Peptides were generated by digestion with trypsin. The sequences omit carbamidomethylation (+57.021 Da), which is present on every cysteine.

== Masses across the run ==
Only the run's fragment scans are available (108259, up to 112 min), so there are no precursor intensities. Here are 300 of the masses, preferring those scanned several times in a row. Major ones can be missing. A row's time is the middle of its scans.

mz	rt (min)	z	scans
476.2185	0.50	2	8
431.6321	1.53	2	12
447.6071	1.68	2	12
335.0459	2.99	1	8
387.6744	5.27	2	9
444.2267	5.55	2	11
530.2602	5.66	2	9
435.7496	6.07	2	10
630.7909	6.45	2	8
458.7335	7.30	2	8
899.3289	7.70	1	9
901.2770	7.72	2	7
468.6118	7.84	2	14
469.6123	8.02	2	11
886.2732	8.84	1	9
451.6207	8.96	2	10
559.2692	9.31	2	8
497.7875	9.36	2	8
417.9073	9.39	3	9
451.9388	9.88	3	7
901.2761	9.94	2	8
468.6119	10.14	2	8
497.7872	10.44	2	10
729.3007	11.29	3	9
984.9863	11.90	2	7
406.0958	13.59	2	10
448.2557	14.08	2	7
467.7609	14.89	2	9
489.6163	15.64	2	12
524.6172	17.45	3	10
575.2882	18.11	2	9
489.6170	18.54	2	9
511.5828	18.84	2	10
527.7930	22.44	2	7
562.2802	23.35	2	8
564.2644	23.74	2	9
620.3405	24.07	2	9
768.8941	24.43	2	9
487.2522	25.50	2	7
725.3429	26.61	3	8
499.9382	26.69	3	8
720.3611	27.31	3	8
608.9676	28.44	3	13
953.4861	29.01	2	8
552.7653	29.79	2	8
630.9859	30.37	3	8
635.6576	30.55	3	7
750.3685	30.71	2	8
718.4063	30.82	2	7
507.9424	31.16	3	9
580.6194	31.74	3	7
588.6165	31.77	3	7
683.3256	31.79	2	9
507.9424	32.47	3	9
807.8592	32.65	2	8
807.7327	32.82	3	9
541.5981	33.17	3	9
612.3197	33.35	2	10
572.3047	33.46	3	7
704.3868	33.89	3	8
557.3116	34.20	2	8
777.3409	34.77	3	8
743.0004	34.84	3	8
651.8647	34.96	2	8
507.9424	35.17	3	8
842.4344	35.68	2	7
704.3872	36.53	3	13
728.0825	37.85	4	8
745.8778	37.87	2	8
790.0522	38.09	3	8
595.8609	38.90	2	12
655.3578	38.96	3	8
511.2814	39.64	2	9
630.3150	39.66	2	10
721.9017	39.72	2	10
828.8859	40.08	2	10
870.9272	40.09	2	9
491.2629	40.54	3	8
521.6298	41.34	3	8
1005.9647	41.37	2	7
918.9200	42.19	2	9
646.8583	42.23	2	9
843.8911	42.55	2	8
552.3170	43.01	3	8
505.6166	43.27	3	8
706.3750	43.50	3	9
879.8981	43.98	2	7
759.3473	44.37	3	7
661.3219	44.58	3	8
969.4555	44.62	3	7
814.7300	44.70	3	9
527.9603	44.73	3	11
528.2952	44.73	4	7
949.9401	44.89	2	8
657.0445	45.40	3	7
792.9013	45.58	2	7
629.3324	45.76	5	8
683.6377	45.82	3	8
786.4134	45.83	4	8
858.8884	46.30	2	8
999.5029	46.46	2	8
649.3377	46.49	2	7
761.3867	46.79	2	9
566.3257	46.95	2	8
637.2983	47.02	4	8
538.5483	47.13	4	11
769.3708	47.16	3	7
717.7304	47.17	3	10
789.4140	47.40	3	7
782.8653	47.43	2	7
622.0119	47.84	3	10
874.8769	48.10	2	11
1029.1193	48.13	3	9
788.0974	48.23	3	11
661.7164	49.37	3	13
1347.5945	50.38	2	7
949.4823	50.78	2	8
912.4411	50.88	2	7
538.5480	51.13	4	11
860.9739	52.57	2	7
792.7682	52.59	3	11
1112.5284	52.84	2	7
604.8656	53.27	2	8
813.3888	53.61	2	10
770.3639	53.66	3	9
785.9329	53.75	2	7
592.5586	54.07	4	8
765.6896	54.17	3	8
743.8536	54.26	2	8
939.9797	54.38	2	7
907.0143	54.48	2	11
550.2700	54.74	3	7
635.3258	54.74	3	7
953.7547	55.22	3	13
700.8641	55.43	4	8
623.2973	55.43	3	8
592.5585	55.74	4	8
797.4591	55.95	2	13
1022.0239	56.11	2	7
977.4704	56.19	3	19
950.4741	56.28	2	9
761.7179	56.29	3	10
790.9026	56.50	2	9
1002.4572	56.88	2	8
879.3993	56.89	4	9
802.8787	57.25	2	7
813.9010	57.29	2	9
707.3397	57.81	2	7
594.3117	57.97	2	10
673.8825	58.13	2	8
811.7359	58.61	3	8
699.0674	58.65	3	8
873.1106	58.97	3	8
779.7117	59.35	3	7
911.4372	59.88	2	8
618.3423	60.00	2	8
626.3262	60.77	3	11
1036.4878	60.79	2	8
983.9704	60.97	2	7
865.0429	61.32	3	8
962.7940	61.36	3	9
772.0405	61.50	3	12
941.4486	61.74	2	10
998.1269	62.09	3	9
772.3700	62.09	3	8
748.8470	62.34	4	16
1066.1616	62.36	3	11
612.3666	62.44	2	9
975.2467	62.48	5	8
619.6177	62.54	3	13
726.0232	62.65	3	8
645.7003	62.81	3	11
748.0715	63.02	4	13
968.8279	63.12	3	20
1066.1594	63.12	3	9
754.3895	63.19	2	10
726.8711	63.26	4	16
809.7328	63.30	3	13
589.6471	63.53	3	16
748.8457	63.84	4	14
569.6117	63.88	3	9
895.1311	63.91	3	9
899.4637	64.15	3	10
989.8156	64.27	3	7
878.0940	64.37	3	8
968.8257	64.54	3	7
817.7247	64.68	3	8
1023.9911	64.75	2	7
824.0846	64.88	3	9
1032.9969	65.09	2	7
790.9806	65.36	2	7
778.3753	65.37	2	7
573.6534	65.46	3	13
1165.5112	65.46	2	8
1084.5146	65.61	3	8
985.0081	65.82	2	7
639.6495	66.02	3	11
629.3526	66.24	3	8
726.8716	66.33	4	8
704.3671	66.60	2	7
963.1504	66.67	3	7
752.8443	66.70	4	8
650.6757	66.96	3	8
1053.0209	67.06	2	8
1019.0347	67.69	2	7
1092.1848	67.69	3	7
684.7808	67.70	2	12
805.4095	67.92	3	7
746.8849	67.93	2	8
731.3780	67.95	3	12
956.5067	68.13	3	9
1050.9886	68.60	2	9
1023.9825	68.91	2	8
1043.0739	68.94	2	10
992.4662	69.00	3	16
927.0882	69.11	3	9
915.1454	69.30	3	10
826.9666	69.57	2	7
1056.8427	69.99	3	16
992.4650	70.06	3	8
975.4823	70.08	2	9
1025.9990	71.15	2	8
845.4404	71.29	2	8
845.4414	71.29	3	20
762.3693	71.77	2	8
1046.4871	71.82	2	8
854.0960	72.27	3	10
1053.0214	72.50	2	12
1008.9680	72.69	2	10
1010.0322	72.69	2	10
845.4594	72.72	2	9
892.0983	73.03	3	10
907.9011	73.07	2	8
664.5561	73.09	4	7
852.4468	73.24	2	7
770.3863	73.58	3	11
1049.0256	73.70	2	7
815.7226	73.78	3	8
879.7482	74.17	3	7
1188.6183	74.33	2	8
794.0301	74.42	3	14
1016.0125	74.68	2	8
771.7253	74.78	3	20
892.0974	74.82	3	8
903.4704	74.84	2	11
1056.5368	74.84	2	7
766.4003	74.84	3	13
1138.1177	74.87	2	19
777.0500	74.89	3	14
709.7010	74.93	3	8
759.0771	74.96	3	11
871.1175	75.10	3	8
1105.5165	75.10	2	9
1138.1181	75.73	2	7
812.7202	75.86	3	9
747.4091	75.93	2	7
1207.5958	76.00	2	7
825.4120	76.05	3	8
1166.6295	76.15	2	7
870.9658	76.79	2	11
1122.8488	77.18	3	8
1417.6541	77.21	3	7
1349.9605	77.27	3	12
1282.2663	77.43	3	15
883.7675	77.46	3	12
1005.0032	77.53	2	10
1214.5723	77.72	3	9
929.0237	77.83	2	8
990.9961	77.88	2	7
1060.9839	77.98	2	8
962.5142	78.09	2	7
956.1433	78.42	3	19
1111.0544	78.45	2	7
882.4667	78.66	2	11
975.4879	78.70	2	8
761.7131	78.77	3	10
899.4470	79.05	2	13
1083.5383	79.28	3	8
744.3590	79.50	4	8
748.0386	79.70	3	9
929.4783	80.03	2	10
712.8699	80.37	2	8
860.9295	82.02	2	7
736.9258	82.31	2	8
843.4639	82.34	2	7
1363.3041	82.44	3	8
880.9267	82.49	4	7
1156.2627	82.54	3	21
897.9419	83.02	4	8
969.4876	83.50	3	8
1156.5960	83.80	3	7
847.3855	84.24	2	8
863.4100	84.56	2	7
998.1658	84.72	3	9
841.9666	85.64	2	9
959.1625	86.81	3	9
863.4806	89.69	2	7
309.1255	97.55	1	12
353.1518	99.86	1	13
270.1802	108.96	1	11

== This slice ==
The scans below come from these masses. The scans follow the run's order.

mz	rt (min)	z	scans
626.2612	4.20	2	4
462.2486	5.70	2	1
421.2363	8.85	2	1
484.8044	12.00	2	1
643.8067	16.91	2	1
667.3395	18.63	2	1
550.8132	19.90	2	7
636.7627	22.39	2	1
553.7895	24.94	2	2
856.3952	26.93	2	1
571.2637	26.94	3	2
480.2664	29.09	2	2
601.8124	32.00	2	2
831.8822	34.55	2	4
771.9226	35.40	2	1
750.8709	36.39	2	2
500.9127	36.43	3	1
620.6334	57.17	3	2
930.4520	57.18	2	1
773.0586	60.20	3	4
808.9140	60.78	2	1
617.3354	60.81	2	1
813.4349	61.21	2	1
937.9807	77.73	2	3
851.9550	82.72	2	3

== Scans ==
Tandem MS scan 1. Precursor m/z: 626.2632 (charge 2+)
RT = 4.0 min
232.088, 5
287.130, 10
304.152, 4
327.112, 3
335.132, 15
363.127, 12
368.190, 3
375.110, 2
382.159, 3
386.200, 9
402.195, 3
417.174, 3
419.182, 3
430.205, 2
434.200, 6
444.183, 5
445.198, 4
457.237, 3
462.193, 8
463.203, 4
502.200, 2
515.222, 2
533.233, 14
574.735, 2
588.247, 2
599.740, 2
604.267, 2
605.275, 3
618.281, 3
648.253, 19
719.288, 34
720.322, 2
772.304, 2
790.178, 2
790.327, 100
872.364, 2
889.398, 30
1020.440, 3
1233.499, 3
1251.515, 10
Peak assignments:
232.09: b3
287.13: y2-NH3
335.13: a4
363.13: b4
419.18: y3
434.20: a5
444.18: b5-H2O
445.20: y8^2
462.19: b5
502.20: y9-NH3^2
515.22: b6-H2O
533.23: b6
604.27: b7
648.25: y5
719.29: y6
772.30: y7-H2O
790.33: y7
872.36: y8-NH3
889.40: y8
1020.44: y9
1251.52: parent
First choice: SSGMVAADNDER
Estimated confidence: 99%
Lower-ranked matches: none in contention

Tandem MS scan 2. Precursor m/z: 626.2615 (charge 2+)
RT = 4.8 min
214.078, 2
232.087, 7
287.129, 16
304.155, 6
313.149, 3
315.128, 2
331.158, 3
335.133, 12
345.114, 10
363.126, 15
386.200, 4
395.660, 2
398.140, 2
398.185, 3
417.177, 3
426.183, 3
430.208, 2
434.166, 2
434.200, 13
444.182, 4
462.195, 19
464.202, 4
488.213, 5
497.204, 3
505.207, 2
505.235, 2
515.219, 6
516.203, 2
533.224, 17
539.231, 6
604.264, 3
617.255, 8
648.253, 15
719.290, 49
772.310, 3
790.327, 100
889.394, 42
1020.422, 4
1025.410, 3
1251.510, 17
The same precursor as scan 1. The peaks in common include that scan's b3, b4, b5, b7, y5, y7, y8 and y9.
Peak assignments:
214.08: b3-H2O
232.09: b3
287.13: y2-NH3
304.16: y2
335.13: a4
345.11: b4-H2O
363.13: b4
395.66: y7^2
434.20: a5
444.18: b5-H2O
462.20: b5
515.22: b6-H2O
516.20: y4-NH3
533.22: y4
539.23: y10^2
604.26: b7
617.26: parent-H2O^2
648.25: y5
719.29: b8
772.31: y7-H2O
790.33: y7
889.39: y8
1020.42: y9
1251.51: parent
First choice: SSGMVAADNDER
Estimated confidence: 99%
Lower-ranked matches: none in contention

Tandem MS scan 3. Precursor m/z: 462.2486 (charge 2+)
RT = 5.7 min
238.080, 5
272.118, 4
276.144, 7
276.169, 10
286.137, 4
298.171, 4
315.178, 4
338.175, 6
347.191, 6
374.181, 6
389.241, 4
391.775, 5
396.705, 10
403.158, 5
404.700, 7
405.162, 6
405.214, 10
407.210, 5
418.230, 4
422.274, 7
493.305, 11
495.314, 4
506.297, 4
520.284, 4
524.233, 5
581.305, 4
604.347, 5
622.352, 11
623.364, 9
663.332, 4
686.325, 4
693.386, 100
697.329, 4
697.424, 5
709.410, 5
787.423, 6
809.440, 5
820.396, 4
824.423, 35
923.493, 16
Peak assignments:
276.17: internal-FK
347.19: y6^2
403.16: internal-MAEA
422.27: y3
493.31: y4
604.35: y5-H2O
622.35: y5
693.39: y6
824.42: y7
923.49: parent
First choice: VMAEAFKK
Estimated confidence: 95%
Lower-ranked matches: none in contention

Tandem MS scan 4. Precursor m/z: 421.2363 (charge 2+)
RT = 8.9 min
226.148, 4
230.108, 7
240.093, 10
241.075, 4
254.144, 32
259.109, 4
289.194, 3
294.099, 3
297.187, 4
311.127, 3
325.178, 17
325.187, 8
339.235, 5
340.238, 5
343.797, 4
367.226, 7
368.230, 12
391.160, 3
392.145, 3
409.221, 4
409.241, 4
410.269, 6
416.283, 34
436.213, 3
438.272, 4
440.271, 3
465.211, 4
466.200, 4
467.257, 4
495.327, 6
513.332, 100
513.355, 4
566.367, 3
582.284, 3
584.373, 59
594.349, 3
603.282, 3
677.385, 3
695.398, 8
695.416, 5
Peak assignments:
325.19: internal-APGV
416.28: y4
465.21: b5-H2O
466.20: b5-NH3
513.33: y5
582.28: b6
584.37: y6
695.42: y7-NH3
First choice: EQAPGVLK
Estimated confidence: 75%
Lower-ranked matches: something unlisted 25%

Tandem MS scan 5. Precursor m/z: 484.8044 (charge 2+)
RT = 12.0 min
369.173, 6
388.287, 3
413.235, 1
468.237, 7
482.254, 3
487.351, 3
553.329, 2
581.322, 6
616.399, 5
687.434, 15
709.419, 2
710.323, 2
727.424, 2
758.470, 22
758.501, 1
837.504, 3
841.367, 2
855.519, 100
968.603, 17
Peak assignments:
369.17: internal-PAAE
388.29: y3
413.24: internal-AEVL
468.24: internal-PAAEV
482.25: b5
487.35: y4
553.33: a6
581.32: b6
616.40: y5
687.43: y6
758.47: y7
837.50: y8-H2O
855.52: y8
968.60: parent
First choice: IPAAEVLKK
Estimated confidence: 99%
Lower-ranked matches: none in contention

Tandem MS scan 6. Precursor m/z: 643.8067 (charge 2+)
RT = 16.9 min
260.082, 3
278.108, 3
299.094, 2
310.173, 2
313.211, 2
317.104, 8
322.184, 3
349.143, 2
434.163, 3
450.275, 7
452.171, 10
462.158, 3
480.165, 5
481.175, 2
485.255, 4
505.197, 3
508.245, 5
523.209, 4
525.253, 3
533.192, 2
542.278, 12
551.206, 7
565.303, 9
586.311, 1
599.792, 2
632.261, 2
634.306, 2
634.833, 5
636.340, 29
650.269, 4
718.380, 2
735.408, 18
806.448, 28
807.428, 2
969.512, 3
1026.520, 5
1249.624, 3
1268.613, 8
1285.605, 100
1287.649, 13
Peak assignments:
260.08: b3
299.09: b4-H2O
317.10: b4
450.28: y3
452.17: a5
462.16: b5-H2O
480.17: b5
485.26: y8^2
523.21: a6
533.19: b6-H2O
542.28: y10^2
551.21: b6
565.30: y4
599.79: y11^2
632.26: b7-H2O
634.31: parent-H2O^2
636.34: y5
650.27: b7
718.38: y6-NH3
735.41: y6
806.45: y7
969.51: y8
1026.52: y9
1285.61: parent
First choice: SDGGYAVADFRK as its M+1 isotope
Estimated confidence: 99%
Lower-ranked matches: none in contention

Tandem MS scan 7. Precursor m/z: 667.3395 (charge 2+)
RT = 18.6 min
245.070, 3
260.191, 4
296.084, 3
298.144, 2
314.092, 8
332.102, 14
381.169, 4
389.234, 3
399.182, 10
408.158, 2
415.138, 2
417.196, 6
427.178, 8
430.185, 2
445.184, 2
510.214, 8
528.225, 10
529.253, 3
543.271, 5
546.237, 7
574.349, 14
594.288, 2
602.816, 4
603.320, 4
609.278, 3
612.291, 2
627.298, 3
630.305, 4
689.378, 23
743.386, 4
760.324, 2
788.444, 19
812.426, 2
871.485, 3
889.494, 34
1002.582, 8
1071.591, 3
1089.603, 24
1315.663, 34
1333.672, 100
Peak assignments:
245.07: b2
260.19: y2
314.09: b3-H2O
332.10: b3
389.23: y3
417.20: a4
427.18: b4-H2O
445.18: b4
528.23: b5-H2O
546.24: b5
574.35: y5
594.29: b11^2
602.82: y11^2
603.32: y11^2 iso1
627.30: b6-H2O
689.38: y6
760.32: b7
788.44: y7
871.49: y8-H2O
889.49: y8
1002.58: y9
1071.59: y10-H2O
1089.60: y10
1333.67: parent
First choice: EDSITVDGKEIK
Estimated confidence: 99%
Lower-ranked matches: none in contention

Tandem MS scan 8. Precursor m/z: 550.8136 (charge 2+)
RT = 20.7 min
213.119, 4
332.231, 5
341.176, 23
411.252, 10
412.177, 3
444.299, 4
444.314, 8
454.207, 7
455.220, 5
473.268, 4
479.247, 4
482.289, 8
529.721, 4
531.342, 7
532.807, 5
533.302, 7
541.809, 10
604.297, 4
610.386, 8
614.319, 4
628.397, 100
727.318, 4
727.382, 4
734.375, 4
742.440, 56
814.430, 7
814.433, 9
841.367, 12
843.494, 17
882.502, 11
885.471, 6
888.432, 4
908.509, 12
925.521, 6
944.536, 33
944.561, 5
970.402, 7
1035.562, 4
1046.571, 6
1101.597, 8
Peak assignments:
341.18: b4-H2O
444.31: y4
455.22: b5-H2O
531.34: y5
541.81: parent-H2O^2
610.39: y6-H2O
628.40: y6
742.44: y7
843.49: y8
944.54: y9
First choice: GVTTNPSLIAK
Estimated confidence: 99%
Lower-ranked matches: none in contention

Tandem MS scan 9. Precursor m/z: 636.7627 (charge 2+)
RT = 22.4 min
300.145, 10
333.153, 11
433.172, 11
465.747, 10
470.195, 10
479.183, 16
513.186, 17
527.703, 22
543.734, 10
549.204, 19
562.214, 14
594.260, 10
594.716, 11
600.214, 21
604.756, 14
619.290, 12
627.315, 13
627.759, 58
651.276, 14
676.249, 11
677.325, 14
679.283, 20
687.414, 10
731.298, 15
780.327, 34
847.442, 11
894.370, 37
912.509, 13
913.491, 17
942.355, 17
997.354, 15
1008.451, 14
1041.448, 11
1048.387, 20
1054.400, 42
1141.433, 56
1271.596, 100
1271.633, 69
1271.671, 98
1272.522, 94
Peak assignments:
527.70: b10^2
562.21: b11-H2O^2
594.26: y6
627.76: parent-H2O^2
679.28: b6
780.33: b7
894.37: y8
1041.45: y9
1054.40: b10
1141.43: b11
1272.52: parent
First choice: SGSFYHTCGGSL
Estimated confidence: 99%
Lower-ranked matches: none in contention

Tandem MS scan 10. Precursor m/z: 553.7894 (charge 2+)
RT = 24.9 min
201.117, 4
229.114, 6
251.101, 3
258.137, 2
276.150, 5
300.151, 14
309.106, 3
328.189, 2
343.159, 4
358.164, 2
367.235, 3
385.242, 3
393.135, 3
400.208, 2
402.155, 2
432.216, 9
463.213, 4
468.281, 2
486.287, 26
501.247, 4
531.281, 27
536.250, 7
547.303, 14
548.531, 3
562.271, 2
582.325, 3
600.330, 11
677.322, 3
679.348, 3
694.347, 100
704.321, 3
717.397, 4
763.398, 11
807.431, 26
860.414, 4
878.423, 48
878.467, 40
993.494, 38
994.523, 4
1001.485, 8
Peak assignments:
229.11: b2
300.15: b3
432.22: y3
463.21: internal-DAIY
531.28: y4
677.32: y5-NH3
694.35: y5
807.43: y6
878.47: y7
993.49: y8
First choice: IDAIYVQER
Estimated confidence: 99%
Lower-ranked matches: none in contention

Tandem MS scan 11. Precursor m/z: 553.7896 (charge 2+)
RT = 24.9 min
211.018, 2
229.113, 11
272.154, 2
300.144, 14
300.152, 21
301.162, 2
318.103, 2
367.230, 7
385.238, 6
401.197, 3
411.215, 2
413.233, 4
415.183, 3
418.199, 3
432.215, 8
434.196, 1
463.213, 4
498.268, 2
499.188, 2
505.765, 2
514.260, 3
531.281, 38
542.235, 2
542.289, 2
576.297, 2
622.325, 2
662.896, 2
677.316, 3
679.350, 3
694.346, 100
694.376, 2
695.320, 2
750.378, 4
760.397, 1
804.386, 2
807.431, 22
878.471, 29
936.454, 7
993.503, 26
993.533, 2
Same precursor as scan 10 and at about the same time. The peaks in common include scan 10's b2, b3, y3, y4, y5, y6, y7 and y8.
Peak assignments:
229.11: b2
272.15: a3
300.15: b3
385.24: a4
413.23: b4
415.18: y3-NH3
432.22: y3
463.21: internal-DAIY
514.26: y4-NH3
531.28: y4
576.30: b5
677.32: y5-NH3
694.35: y5
807.43: y6
878.47: y7
993.50: y8
First choice: IDAIYVQER
Estimated confidence: 99%
Lower-ranked matches: none in contention

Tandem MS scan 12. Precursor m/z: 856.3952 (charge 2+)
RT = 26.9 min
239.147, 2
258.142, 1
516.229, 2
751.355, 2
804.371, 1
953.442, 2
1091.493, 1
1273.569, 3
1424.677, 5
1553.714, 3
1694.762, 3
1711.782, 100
Peak assignments:
258.14: y2-NH3
516.23: b5
804.37: y14-NH3^2
953.44: y8
1424.68: y12
1553.71: y13
First choice: SAEDLDKAMQNAYQK
Estimated confidence: 90%
Lower-ranked matches: none in contention

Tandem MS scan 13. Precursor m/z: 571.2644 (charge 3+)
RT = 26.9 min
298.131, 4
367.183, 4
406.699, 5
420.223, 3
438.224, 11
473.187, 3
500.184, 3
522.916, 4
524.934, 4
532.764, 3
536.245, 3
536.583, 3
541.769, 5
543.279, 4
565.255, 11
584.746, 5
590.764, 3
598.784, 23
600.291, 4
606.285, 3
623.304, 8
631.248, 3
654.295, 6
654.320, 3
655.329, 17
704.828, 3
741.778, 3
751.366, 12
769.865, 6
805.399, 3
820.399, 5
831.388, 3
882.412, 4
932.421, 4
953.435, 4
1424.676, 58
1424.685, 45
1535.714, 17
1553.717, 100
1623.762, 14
The same neutral mass as scan 12, in a different charge state and at about the same time. The peaks in common include scan 12's y8, y12 and y13.
Peak assignments:
406.70: b8-H2O^2
420.22: y3-H2O
438.22: y3
473.19: internal-EDLD
532.76: y9-NH3^2
536.25: b10-H2O^2
565.26: parent-H2O^3
598.78: y10^2
606.29: y5-NH3
623.30: y5
631.25: b6
655.33: y11^2
751.37: y6
882.41: y7
953.44: y8
1424.69: y12
1535.71: y13-H2O
1553.72: y13
First choice: SAEDLDKAMQNAYQK
Estimated confidence: 99%
Lower-ranked matches: none in contention

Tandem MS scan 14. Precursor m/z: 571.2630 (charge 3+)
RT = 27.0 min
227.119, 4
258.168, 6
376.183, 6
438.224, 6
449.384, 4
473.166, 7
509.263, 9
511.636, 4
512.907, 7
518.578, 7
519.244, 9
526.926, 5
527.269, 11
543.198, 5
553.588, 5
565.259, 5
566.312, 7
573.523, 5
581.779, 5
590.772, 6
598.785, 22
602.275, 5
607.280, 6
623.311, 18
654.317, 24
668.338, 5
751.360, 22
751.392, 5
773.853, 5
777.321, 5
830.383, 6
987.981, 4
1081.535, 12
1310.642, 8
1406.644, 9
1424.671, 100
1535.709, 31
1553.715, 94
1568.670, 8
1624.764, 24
Same precursor as scan 13 and at about the same time. Shared peaks include that scan's y5, y6, y10^2, y12 and y13.
Peak assignments:
376.18: y6^2
509.26: y4
518.58: y13^3
565.26: parent-H2O^3
598.79: y10^2
623.31: y5
751.36: y6
830.38: b8
1081.54: y9
1406.64: y12-H2O
1424.67: y12
1535.71: y13-H2O
1553.72: y13
1624.76: y14
First choice: SAEDLDKAMQNAYQK
Estimated confidence: 99%
Lower-ranked matches: none in contention

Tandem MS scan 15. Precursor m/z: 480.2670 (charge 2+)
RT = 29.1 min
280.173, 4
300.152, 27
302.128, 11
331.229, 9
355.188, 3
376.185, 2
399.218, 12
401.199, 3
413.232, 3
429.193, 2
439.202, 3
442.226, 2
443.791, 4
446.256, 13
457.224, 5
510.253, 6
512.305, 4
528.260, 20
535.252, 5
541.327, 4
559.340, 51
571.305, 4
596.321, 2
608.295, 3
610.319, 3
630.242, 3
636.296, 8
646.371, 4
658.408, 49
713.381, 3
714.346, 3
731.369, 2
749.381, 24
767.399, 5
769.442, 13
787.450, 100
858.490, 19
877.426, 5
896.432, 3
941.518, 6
Peak assignments:
280.17: y5^2
300.15: internal-AEV
302.13: b3
331.23: y3
399.22: internal-VLDA
401.20: b4
413.23: internal-AEVL
446.26: y4
457.22: internal-EVLD
541.33: y5-H2O
559.34: y5
658.41: y6
769.44: y7-H2O
787.45: y7
858.49: y8
First choice: TAEVLDAIK
Estimated confidence: 99%
Lower-ranked matches: none in contention

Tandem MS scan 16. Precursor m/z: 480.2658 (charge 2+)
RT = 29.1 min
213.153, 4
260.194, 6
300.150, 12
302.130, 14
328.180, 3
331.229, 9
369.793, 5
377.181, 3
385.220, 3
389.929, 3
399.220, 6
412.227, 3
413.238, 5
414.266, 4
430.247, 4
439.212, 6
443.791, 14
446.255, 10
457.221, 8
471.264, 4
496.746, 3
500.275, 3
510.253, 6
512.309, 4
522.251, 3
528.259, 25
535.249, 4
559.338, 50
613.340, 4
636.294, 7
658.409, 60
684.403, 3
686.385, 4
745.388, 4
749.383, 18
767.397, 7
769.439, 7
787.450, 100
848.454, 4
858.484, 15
The same precursor as scan 15 and at about the same time. The peaks in common include scan 15's b3, y3, y4, y5, y6, y7 and y8.
Peak assignments:
260.19: y2
300.15: internal-AEV
302.13: b3
328.18: internal-VLD
331.23: y3
385.22: y7-H2O^2
399.22: internal-VLDA
446.26: y4
457.22: internal-EVLD
471.26: parent-H2O^2
559.34: y5
658.41: y6
769.44: y7-H2O
787.45: y7
858.48: y8
First choice: TAEVLDAIK
Estimated confidence: 99%
Lower-ranked matches: none in contention

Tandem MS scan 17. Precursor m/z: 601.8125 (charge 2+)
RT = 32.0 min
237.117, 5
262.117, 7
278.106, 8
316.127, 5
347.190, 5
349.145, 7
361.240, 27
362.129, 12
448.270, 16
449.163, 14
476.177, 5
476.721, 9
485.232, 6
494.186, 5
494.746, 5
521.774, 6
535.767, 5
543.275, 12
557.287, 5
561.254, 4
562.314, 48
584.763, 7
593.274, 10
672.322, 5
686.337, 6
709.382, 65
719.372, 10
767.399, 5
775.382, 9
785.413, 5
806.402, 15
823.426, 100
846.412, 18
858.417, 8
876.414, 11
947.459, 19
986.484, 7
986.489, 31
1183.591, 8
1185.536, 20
Peak assignments:
347.19: y3
521.77: y10-H2O^2
543.28: b6
557.29: b11^2
672.32: b7
767.40: b8-H2O
775.38: y7
785.41: b8
846.41: y8
947.46: y9
First choice: AALTADEIAKEA
Estimated confidence: 99%
Lower-ranked matches: none in contention

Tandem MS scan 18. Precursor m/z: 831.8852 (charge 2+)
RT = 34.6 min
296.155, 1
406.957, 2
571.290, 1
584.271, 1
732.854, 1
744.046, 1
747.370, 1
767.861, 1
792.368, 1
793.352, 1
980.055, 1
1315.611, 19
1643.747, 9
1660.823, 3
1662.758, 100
Peak assignments:
571.29: y5
792.37: b7
1315.61: y11
1662.76: parent
First choice: EAFPEAFHYANNPR
Estimated confidence: 60%
Lower-ranked matches: something unlisted 40%

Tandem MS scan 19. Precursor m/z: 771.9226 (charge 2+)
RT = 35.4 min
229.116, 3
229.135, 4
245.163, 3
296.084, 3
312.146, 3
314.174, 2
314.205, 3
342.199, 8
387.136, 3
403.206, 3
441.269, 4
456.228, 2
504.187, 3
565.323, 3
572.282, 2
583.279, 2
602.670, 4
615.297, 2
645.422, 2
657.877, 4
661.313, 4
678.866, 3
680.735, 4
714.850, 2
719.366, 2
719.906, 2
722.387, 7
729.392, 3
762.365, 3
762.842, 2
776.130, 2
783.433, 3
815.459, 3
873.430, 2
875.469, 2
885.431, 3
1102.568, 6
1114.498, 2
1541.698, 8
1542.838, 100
Peak assignments:
229.12: b2
314.21: a3
342.20: b3
441.27: b4
657.88: y12^2
722.39: y13^2
815.46: y7
1102.57: y10
1542.84: parent
First choice: VELVTGEGDRLNLK
Estimated confidence: 90%
Lower-ranked matches: none in contention

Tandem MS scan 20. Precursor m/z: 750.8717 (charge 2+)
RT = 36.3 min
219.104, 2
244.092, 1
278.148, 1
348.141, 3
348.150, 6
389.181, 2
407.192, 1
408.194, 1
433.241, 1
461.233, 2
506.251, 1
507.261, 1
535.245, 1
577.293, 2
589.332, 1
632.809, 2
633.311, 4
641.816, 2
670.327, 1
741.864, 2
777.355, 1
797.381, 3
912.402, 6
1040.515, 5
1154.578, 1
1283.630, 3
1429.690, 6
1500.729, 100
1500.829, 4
Peak assignments:
244.09: internal-DGA
278.15: y2
348.15: b3
389.18: y3-H2O
407.19: y3
408.19: b8-NH3^2
433.24: a4
461.23: b4
506.25: y4
577.29: y10^2
589.33: b5
632.81: y11-H2O^2
633.31: y11-NH3^2
641.82: y11^2
741.86: parent-H2O^2
797.38: y7
912.40: y8
1040.52: y9
1429.69: y12
1500.73: parent
First choice: AFEIKDGAYVEMK
Estimated confidence: 99%
Lower-ranked matches: none in contention

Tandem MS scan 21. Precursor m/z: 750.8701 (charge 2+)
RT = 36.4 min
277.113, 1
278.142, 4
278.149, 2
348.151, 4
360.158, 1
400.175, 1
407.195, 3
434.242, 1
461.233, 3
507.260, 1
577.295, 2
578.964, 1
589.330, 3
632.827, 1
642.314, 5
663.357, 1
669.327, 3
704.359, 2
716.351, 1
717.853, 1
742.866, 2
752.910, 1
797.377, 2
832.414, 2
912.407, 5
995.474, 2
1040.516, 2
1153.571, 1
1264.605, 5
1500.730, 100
Same precursor as scan 20 and at about the same time. Recurring here: that scan's b4, b5, y2, y3, y7, y8, y9 and y10^2.
Peak assignments:
278.15: y2
348.15: b3
360.16: internal-VEM
407.20: y3
461.23: b4
577.30: y10^2
589.33: b5
632.83: y11-H2O^2
669.33: y5
704.36: b6
797.38: y7
832.41: b8
912.41: y8
995.47: b9
1040.52: y9
1153.57: y10
1264.61: y11-H2O
1500.73: parent
First choice: AFEIKDGAYVEMK
Estimated confidence: 99%
Lower-ranked matches: none in contention

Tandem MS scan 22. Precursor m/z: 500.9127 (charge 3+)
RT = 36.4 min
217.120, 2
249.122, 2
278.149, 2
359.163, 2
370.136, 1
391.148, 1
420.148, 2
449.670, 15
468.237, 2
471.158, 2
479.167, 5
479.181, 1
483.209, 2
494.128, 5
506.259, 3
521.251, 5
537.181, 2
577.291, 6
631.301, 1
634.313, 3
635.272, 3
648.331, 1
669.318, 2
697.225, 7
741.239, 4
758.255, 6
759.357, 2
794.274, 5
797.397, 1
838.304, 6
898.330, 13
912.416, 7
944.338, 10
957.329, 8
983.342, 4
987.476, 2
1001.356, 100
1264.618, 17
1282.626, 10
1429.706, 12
Same neutral mass as scan 21, in a different charge state and at about the same time. Recurring here: that scan's y2, y5, y8 and y10^2.
Peak assignments:
278.15: y2
506.26: y4
577.29: y10^2
669.32: y5
797.40: y7
912.42: y8
1264.62: y11-H2O
1282.63: y11
1429.71: y12
First choice: AFEIKDGAYVEMK
Estimated confidence: 99%
Lower-ranked matches: none in contention

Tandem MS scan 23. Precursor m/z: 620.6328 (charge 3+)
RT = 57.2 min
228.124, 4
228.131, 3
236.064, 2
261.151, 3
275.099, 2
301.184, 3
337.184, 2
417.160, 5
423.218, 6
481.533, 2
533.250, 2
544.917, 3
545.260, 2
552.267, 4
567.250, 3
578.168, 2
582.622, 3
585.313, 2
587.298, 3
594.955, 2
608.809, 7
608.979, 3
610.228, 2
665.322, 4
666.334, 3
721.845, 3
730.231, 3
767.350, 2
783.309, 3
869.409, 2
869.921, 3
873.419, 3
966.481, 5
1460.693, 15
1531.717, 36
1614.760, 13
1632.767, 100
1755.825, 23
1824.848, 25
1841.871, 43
Peak assignments:
228.13: b2
301.18: a3
417.16: internal-TAED
423.22: y3
552.27: y9^2
582.62: y15^3
608.81: y10^2
666.33: y11^2
721.85: y12-H2O^2
873.42: y15^2
966.48: y8
1460.69: y12
1531.72: y13
1614.76: y14-H2O
1632.77: y14
First choice: NLTAEDIHDSVELFEK
Estimated confidence: 99%
Lower-ranked matches: none in contention

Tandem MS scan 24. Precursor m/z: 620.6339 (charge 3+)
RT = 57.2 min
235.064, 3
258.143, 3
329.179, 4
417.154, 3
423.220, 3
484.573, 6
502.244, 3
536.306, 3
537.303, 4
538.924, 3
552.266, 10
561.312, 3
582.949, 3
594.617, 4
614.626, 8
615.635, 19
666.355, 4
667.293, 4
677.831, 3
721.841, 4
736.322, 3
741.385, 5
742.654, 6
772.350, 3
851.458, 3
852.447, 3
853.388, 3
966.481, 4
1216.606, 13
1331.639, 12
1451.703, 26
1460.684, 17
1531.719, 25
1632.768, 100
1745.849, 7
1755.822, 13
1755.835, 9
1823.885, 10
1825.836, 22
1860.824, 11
Same precursor as scan 23 and at about the same time. Shared peaks include scan 23's y3, y8, y9^2, y12, y13 and y14.
Peak assignments:
258.14: y2-H2O
329.18: b3
423.22: y3
536.31: y4
552.27: y9^2
614.63: parent-H2O^3
721.84: y12-H2O^2
851.46: y7
966.48: y8
1216.61: y10
1331.64: y11
1460.68: y12
1531.72: y13
1632.77: y14
1745.85: y15
First choice: NLTAEDIHDSVELFEK
Estimated confidence: 99%
Lower-ranked matches: none in contention

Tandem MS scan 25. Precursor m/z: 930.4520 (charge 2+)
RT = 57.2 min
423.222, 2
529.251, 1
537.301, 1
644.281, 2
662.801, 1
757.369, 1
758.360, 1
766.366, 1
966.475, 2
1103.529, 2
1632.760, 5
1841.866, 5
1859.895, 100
The same neutral mass as scan 24, in a different charge state and at about the same time. Recurring here: that scan's y3, y8 and y14.
Peak assignments:
423.22: y3
529.25: b5
644.28: b6
662.80: b12^2
757.37: b7
766.37: y13^2
966.48: y8
1103.53: y9
1632.76: y14
1859.90: parent
First choice: NLTAEDIHDSVELFEK
Estimated confidence: 90%
Lower-ranked matches: none in contention

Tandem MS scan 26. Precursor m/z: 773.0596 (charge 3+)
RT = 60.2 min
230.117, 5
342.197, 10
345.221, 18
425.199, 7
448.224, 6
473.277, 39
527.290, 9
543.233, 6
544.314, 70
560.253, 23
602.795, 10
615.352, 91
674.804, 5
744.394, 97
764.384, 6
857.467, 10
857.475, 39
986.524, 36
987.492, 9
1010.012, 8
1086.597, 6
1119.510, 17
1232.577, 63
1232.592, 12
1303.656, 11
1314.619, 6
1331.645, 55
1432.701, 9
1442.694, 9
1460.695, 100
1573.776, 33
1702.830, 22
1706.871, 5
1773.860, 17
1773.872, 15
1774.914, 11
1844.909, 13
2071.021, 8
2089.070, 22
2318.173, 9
Peak assignments:
345.22: y3
448.22: internal-PHNV
473.28: y4
527.29: y5-NH3
543.23: b5
544.31: y5
560.25: b10^2
615.35: y6
744.39: y7
857.48: y8
986.52: y9
1119.51: b10
1232.59: b11
1303.66: a12
1314.62: b12-NH3
1331.65: b12
1432.70: a13
1442.69: b13-H2O
1460.70: b13
1573.78: b14
1702.83: b15
1773.86: b16
1774.91: y16
1844.91: b17
2071.02: y19-H2O
2089.07: y19
First choice: DIAENPHNVEIVELEAAQVAR
Estimated confidence: 99%
Lower-ranked matches: none in contention

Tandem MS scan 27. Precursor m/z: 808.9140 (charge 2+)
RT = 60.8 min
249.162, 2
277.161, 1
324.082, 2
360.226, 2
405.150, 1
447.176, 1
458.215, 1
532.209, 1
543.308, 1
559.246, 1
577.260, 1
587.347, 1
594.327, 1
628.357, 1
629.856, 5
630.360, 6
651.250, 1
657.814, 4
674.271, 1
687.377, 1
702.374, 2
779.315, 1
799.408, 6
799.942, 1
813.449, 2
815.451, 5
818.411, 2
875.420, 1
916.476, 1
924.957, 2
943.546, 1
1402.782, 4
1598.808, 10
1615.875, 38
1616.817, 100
Peak assignments:
360.23: y4
587.35: y6
629.86: y12^2
630.36: y12^2 iso1
657.81: b12^2
674.27: b6
687.38: y13^2
702.37: y7
815.45: y8
943.55: y9
1616.82: parent
First choice: ENDPFAKLDQVGVGK
Estimated confidence: 90%
Lower-ranked matches: none in contention

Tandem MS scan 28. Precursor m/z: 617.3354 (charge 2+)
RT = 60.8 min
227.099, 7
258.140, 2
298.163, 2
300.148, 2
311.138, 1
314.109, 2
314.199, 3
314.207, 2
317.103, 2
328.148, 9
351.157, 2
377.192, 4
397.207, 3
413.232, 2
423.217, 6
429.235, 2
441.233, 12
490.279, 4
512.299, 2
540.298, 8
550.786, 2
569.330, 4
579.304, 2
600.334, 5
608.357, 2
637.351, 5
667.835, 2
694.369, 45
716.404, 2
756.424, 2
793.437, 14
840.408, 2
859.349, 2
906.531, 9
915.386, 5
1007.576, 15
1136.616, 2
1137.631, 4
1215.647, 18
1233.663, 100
Peak assignments:
227.10: b2
258.14: y2-H2O
300.15: a3
314.21: internal-TLV
328.15: b3
423.22: b4-H2O
441.23: b4
490.28: y4
540.30: b5
579.30: b6-H2O
637.35: y5
694.37: y6
793.44: y7
906.53: y8
1007.58: y9
1136.62: y10
1233.66: parent
First choice: PETLVGFLTEK
Estimated confidence: 99%
Lower-ranked matches: none in contention

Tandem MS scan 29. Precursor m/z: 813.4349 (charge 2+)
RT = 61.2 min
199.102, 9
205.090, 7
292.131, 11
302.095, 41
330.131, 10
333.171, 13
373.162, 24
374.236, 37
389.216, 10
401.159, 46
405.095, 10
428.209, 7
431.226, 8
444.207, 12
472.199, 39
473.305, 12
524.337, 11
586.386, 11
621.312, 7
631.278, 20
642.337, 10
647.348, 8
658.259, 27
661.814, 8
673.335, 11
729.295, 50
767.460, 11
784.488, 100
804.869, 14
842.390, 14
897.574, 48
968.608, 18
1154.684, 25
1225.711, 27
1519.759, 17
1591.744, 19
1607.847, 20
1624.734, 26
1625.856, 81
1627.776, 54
Peak assignments:
302.10: b3
374.24: y3
401.16: b4
444.21: a5
472.20: b5
473.31: y4
524.34: internal-PTLVL
586.39: y5
658.26: b7
729.30: b8
767.46: y7-NH3
784.49: y7
842.39: b9
897.57: y8
968.61: y9
1154.68: y11
1225.71: y12
1625.86: parent
First choice: ADDVAGEALPTLVLNK
Estimated confidence: 99%
Lower-ranked matches: none in contention

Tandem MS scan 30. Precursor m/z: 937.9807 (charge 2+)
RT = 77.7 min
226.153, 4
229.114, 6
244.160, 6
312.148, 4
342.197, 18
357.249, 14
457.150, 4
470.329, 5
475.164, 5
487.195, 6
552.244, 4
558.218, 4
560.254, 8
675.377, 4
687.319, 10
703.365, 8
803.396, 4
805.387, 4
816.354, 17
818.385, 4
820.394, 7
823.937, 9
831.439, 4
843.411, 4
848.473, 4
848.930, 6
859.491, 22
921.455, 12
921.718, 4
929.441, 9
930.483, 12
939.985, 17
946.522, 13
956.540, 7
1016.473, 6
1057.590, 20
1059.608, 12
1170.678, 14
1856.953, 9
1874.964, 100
Peak assignments:
226.15: y2-H2O
229.11: b2
342.20: b3
357.25: y3
470.33: y4
475.16: internal-TDEE
687.32: b6
816.35: b7
823.94: y14^2
859.49: y7
929.44: b8
946.52: y8
1016.47: b9
1059.61: y9
1874.96: parent
First choice: DLITDEELSPEYIIPK
Estimated confidence: 99%
Lower-ranked matches: none in contention

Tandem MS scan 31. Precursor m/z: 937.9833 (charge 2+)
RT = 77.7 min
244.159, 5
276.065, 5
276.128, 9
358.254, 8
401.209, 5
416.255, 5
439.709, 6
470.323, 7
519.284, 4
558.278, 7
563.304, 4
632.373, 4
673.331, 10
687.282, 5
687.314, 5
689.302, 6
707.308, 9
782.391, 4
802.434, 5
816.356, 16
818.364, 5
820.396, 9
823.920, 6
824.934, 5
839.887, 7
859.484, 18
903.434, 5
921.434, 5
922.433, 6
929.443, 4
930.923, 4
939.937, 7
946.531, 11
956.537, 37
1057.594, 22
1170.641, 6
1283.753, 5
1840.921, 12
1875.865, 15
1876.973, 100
Same precursor as scan 30 and at about the same time. Recurring here: scan 30's b6, b7, b8, y4, y7, y8 and y14^2.
Peak assignments:
244.16: y2
470.32: y4
558.28: b5
687.31: b6
816.36: b7
823.92: y14^2
859.48: y7
929.44: b8
946.53: y8
1170.64: y10-H2O
First choice: DLITDEELSPEYIIPK
Estimated confidence: 85%
Lower-ranked matches: something unlisted 15%

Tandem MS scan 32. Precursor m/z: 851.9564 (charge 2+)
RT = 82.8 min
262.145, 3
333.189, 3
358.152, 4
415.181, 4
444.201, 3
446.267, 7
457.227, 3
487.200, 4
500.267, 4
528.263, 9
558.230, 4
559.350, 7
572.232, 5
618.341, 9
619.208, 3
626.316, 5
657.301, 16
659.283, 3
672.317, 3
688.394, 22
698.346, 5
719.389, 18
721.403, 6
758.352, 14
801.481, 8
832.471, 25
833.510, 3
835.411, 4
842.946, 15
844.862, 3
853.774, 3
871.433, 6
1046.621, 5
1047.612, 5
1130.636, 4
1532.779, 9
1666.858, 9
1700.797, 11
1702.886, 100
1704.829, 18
Peak assignments:
415.18: b4
487.20: internal-EDLE
500.27: a5
528.26: b5
618.34: y6
657.30: b6
719.39: y7
758.35: b7
832.47: y8
842.95: parent-H2O^2
871.43: b8
1532.78: y14
First choice: VAEDLETIITAVDSVK
Estimated confidence: 99%
Lower-ranked matches: none in contention

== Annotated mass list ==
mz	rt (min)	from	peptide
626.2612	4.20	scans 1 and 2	SSGMVAADNDER
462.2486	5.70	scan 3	VMAEAFKK
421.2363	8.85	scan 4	EQAPGVLK (uncertain)
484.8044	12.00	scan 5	IPAAEVLKK
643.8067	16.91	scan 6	SDGGYAVADFRK as its M+1 isotope
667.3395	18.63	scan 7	EDSITVDGKEIK
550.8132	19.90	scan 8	GVTTNPSLIAK
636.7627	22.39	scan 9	SGSFYHTCGGSL
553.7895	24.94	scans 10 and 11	IDAIYVQER
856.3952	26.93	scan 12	SAEDLDKAMQNAYQK
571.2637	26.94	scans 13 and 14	SAEDLDKAMQNAYQK
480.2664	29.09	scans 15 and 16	TAEVLDAIK
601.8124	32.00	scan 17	AALTADEIAKEA
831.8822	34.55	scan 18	EAFPEAFHYANNPR (uncertain)
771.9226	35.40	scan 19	VELVTGEGDRLNLK
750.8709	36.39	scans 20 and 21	AFEIKDGAYVEMK
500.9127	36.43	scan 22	AFEIKDGAYVEMK
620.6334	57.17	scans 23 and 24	NLTAEDIHDSVELFEK
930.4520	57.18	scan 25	NLTAEDIHDSVELFEK
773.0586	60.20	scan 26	DIAENPHNVEIVELEAAQVAR
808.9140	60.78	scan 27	ENDPFAKLDQVGVGK
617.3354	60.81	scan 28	PETLVGFLTEK
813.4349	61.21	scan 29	ADDVAGEALPTLVLNK
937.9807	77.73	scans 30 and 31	DLITDEELSPEYIIPK
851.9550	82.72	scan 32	VAEDLETIITAVDSVK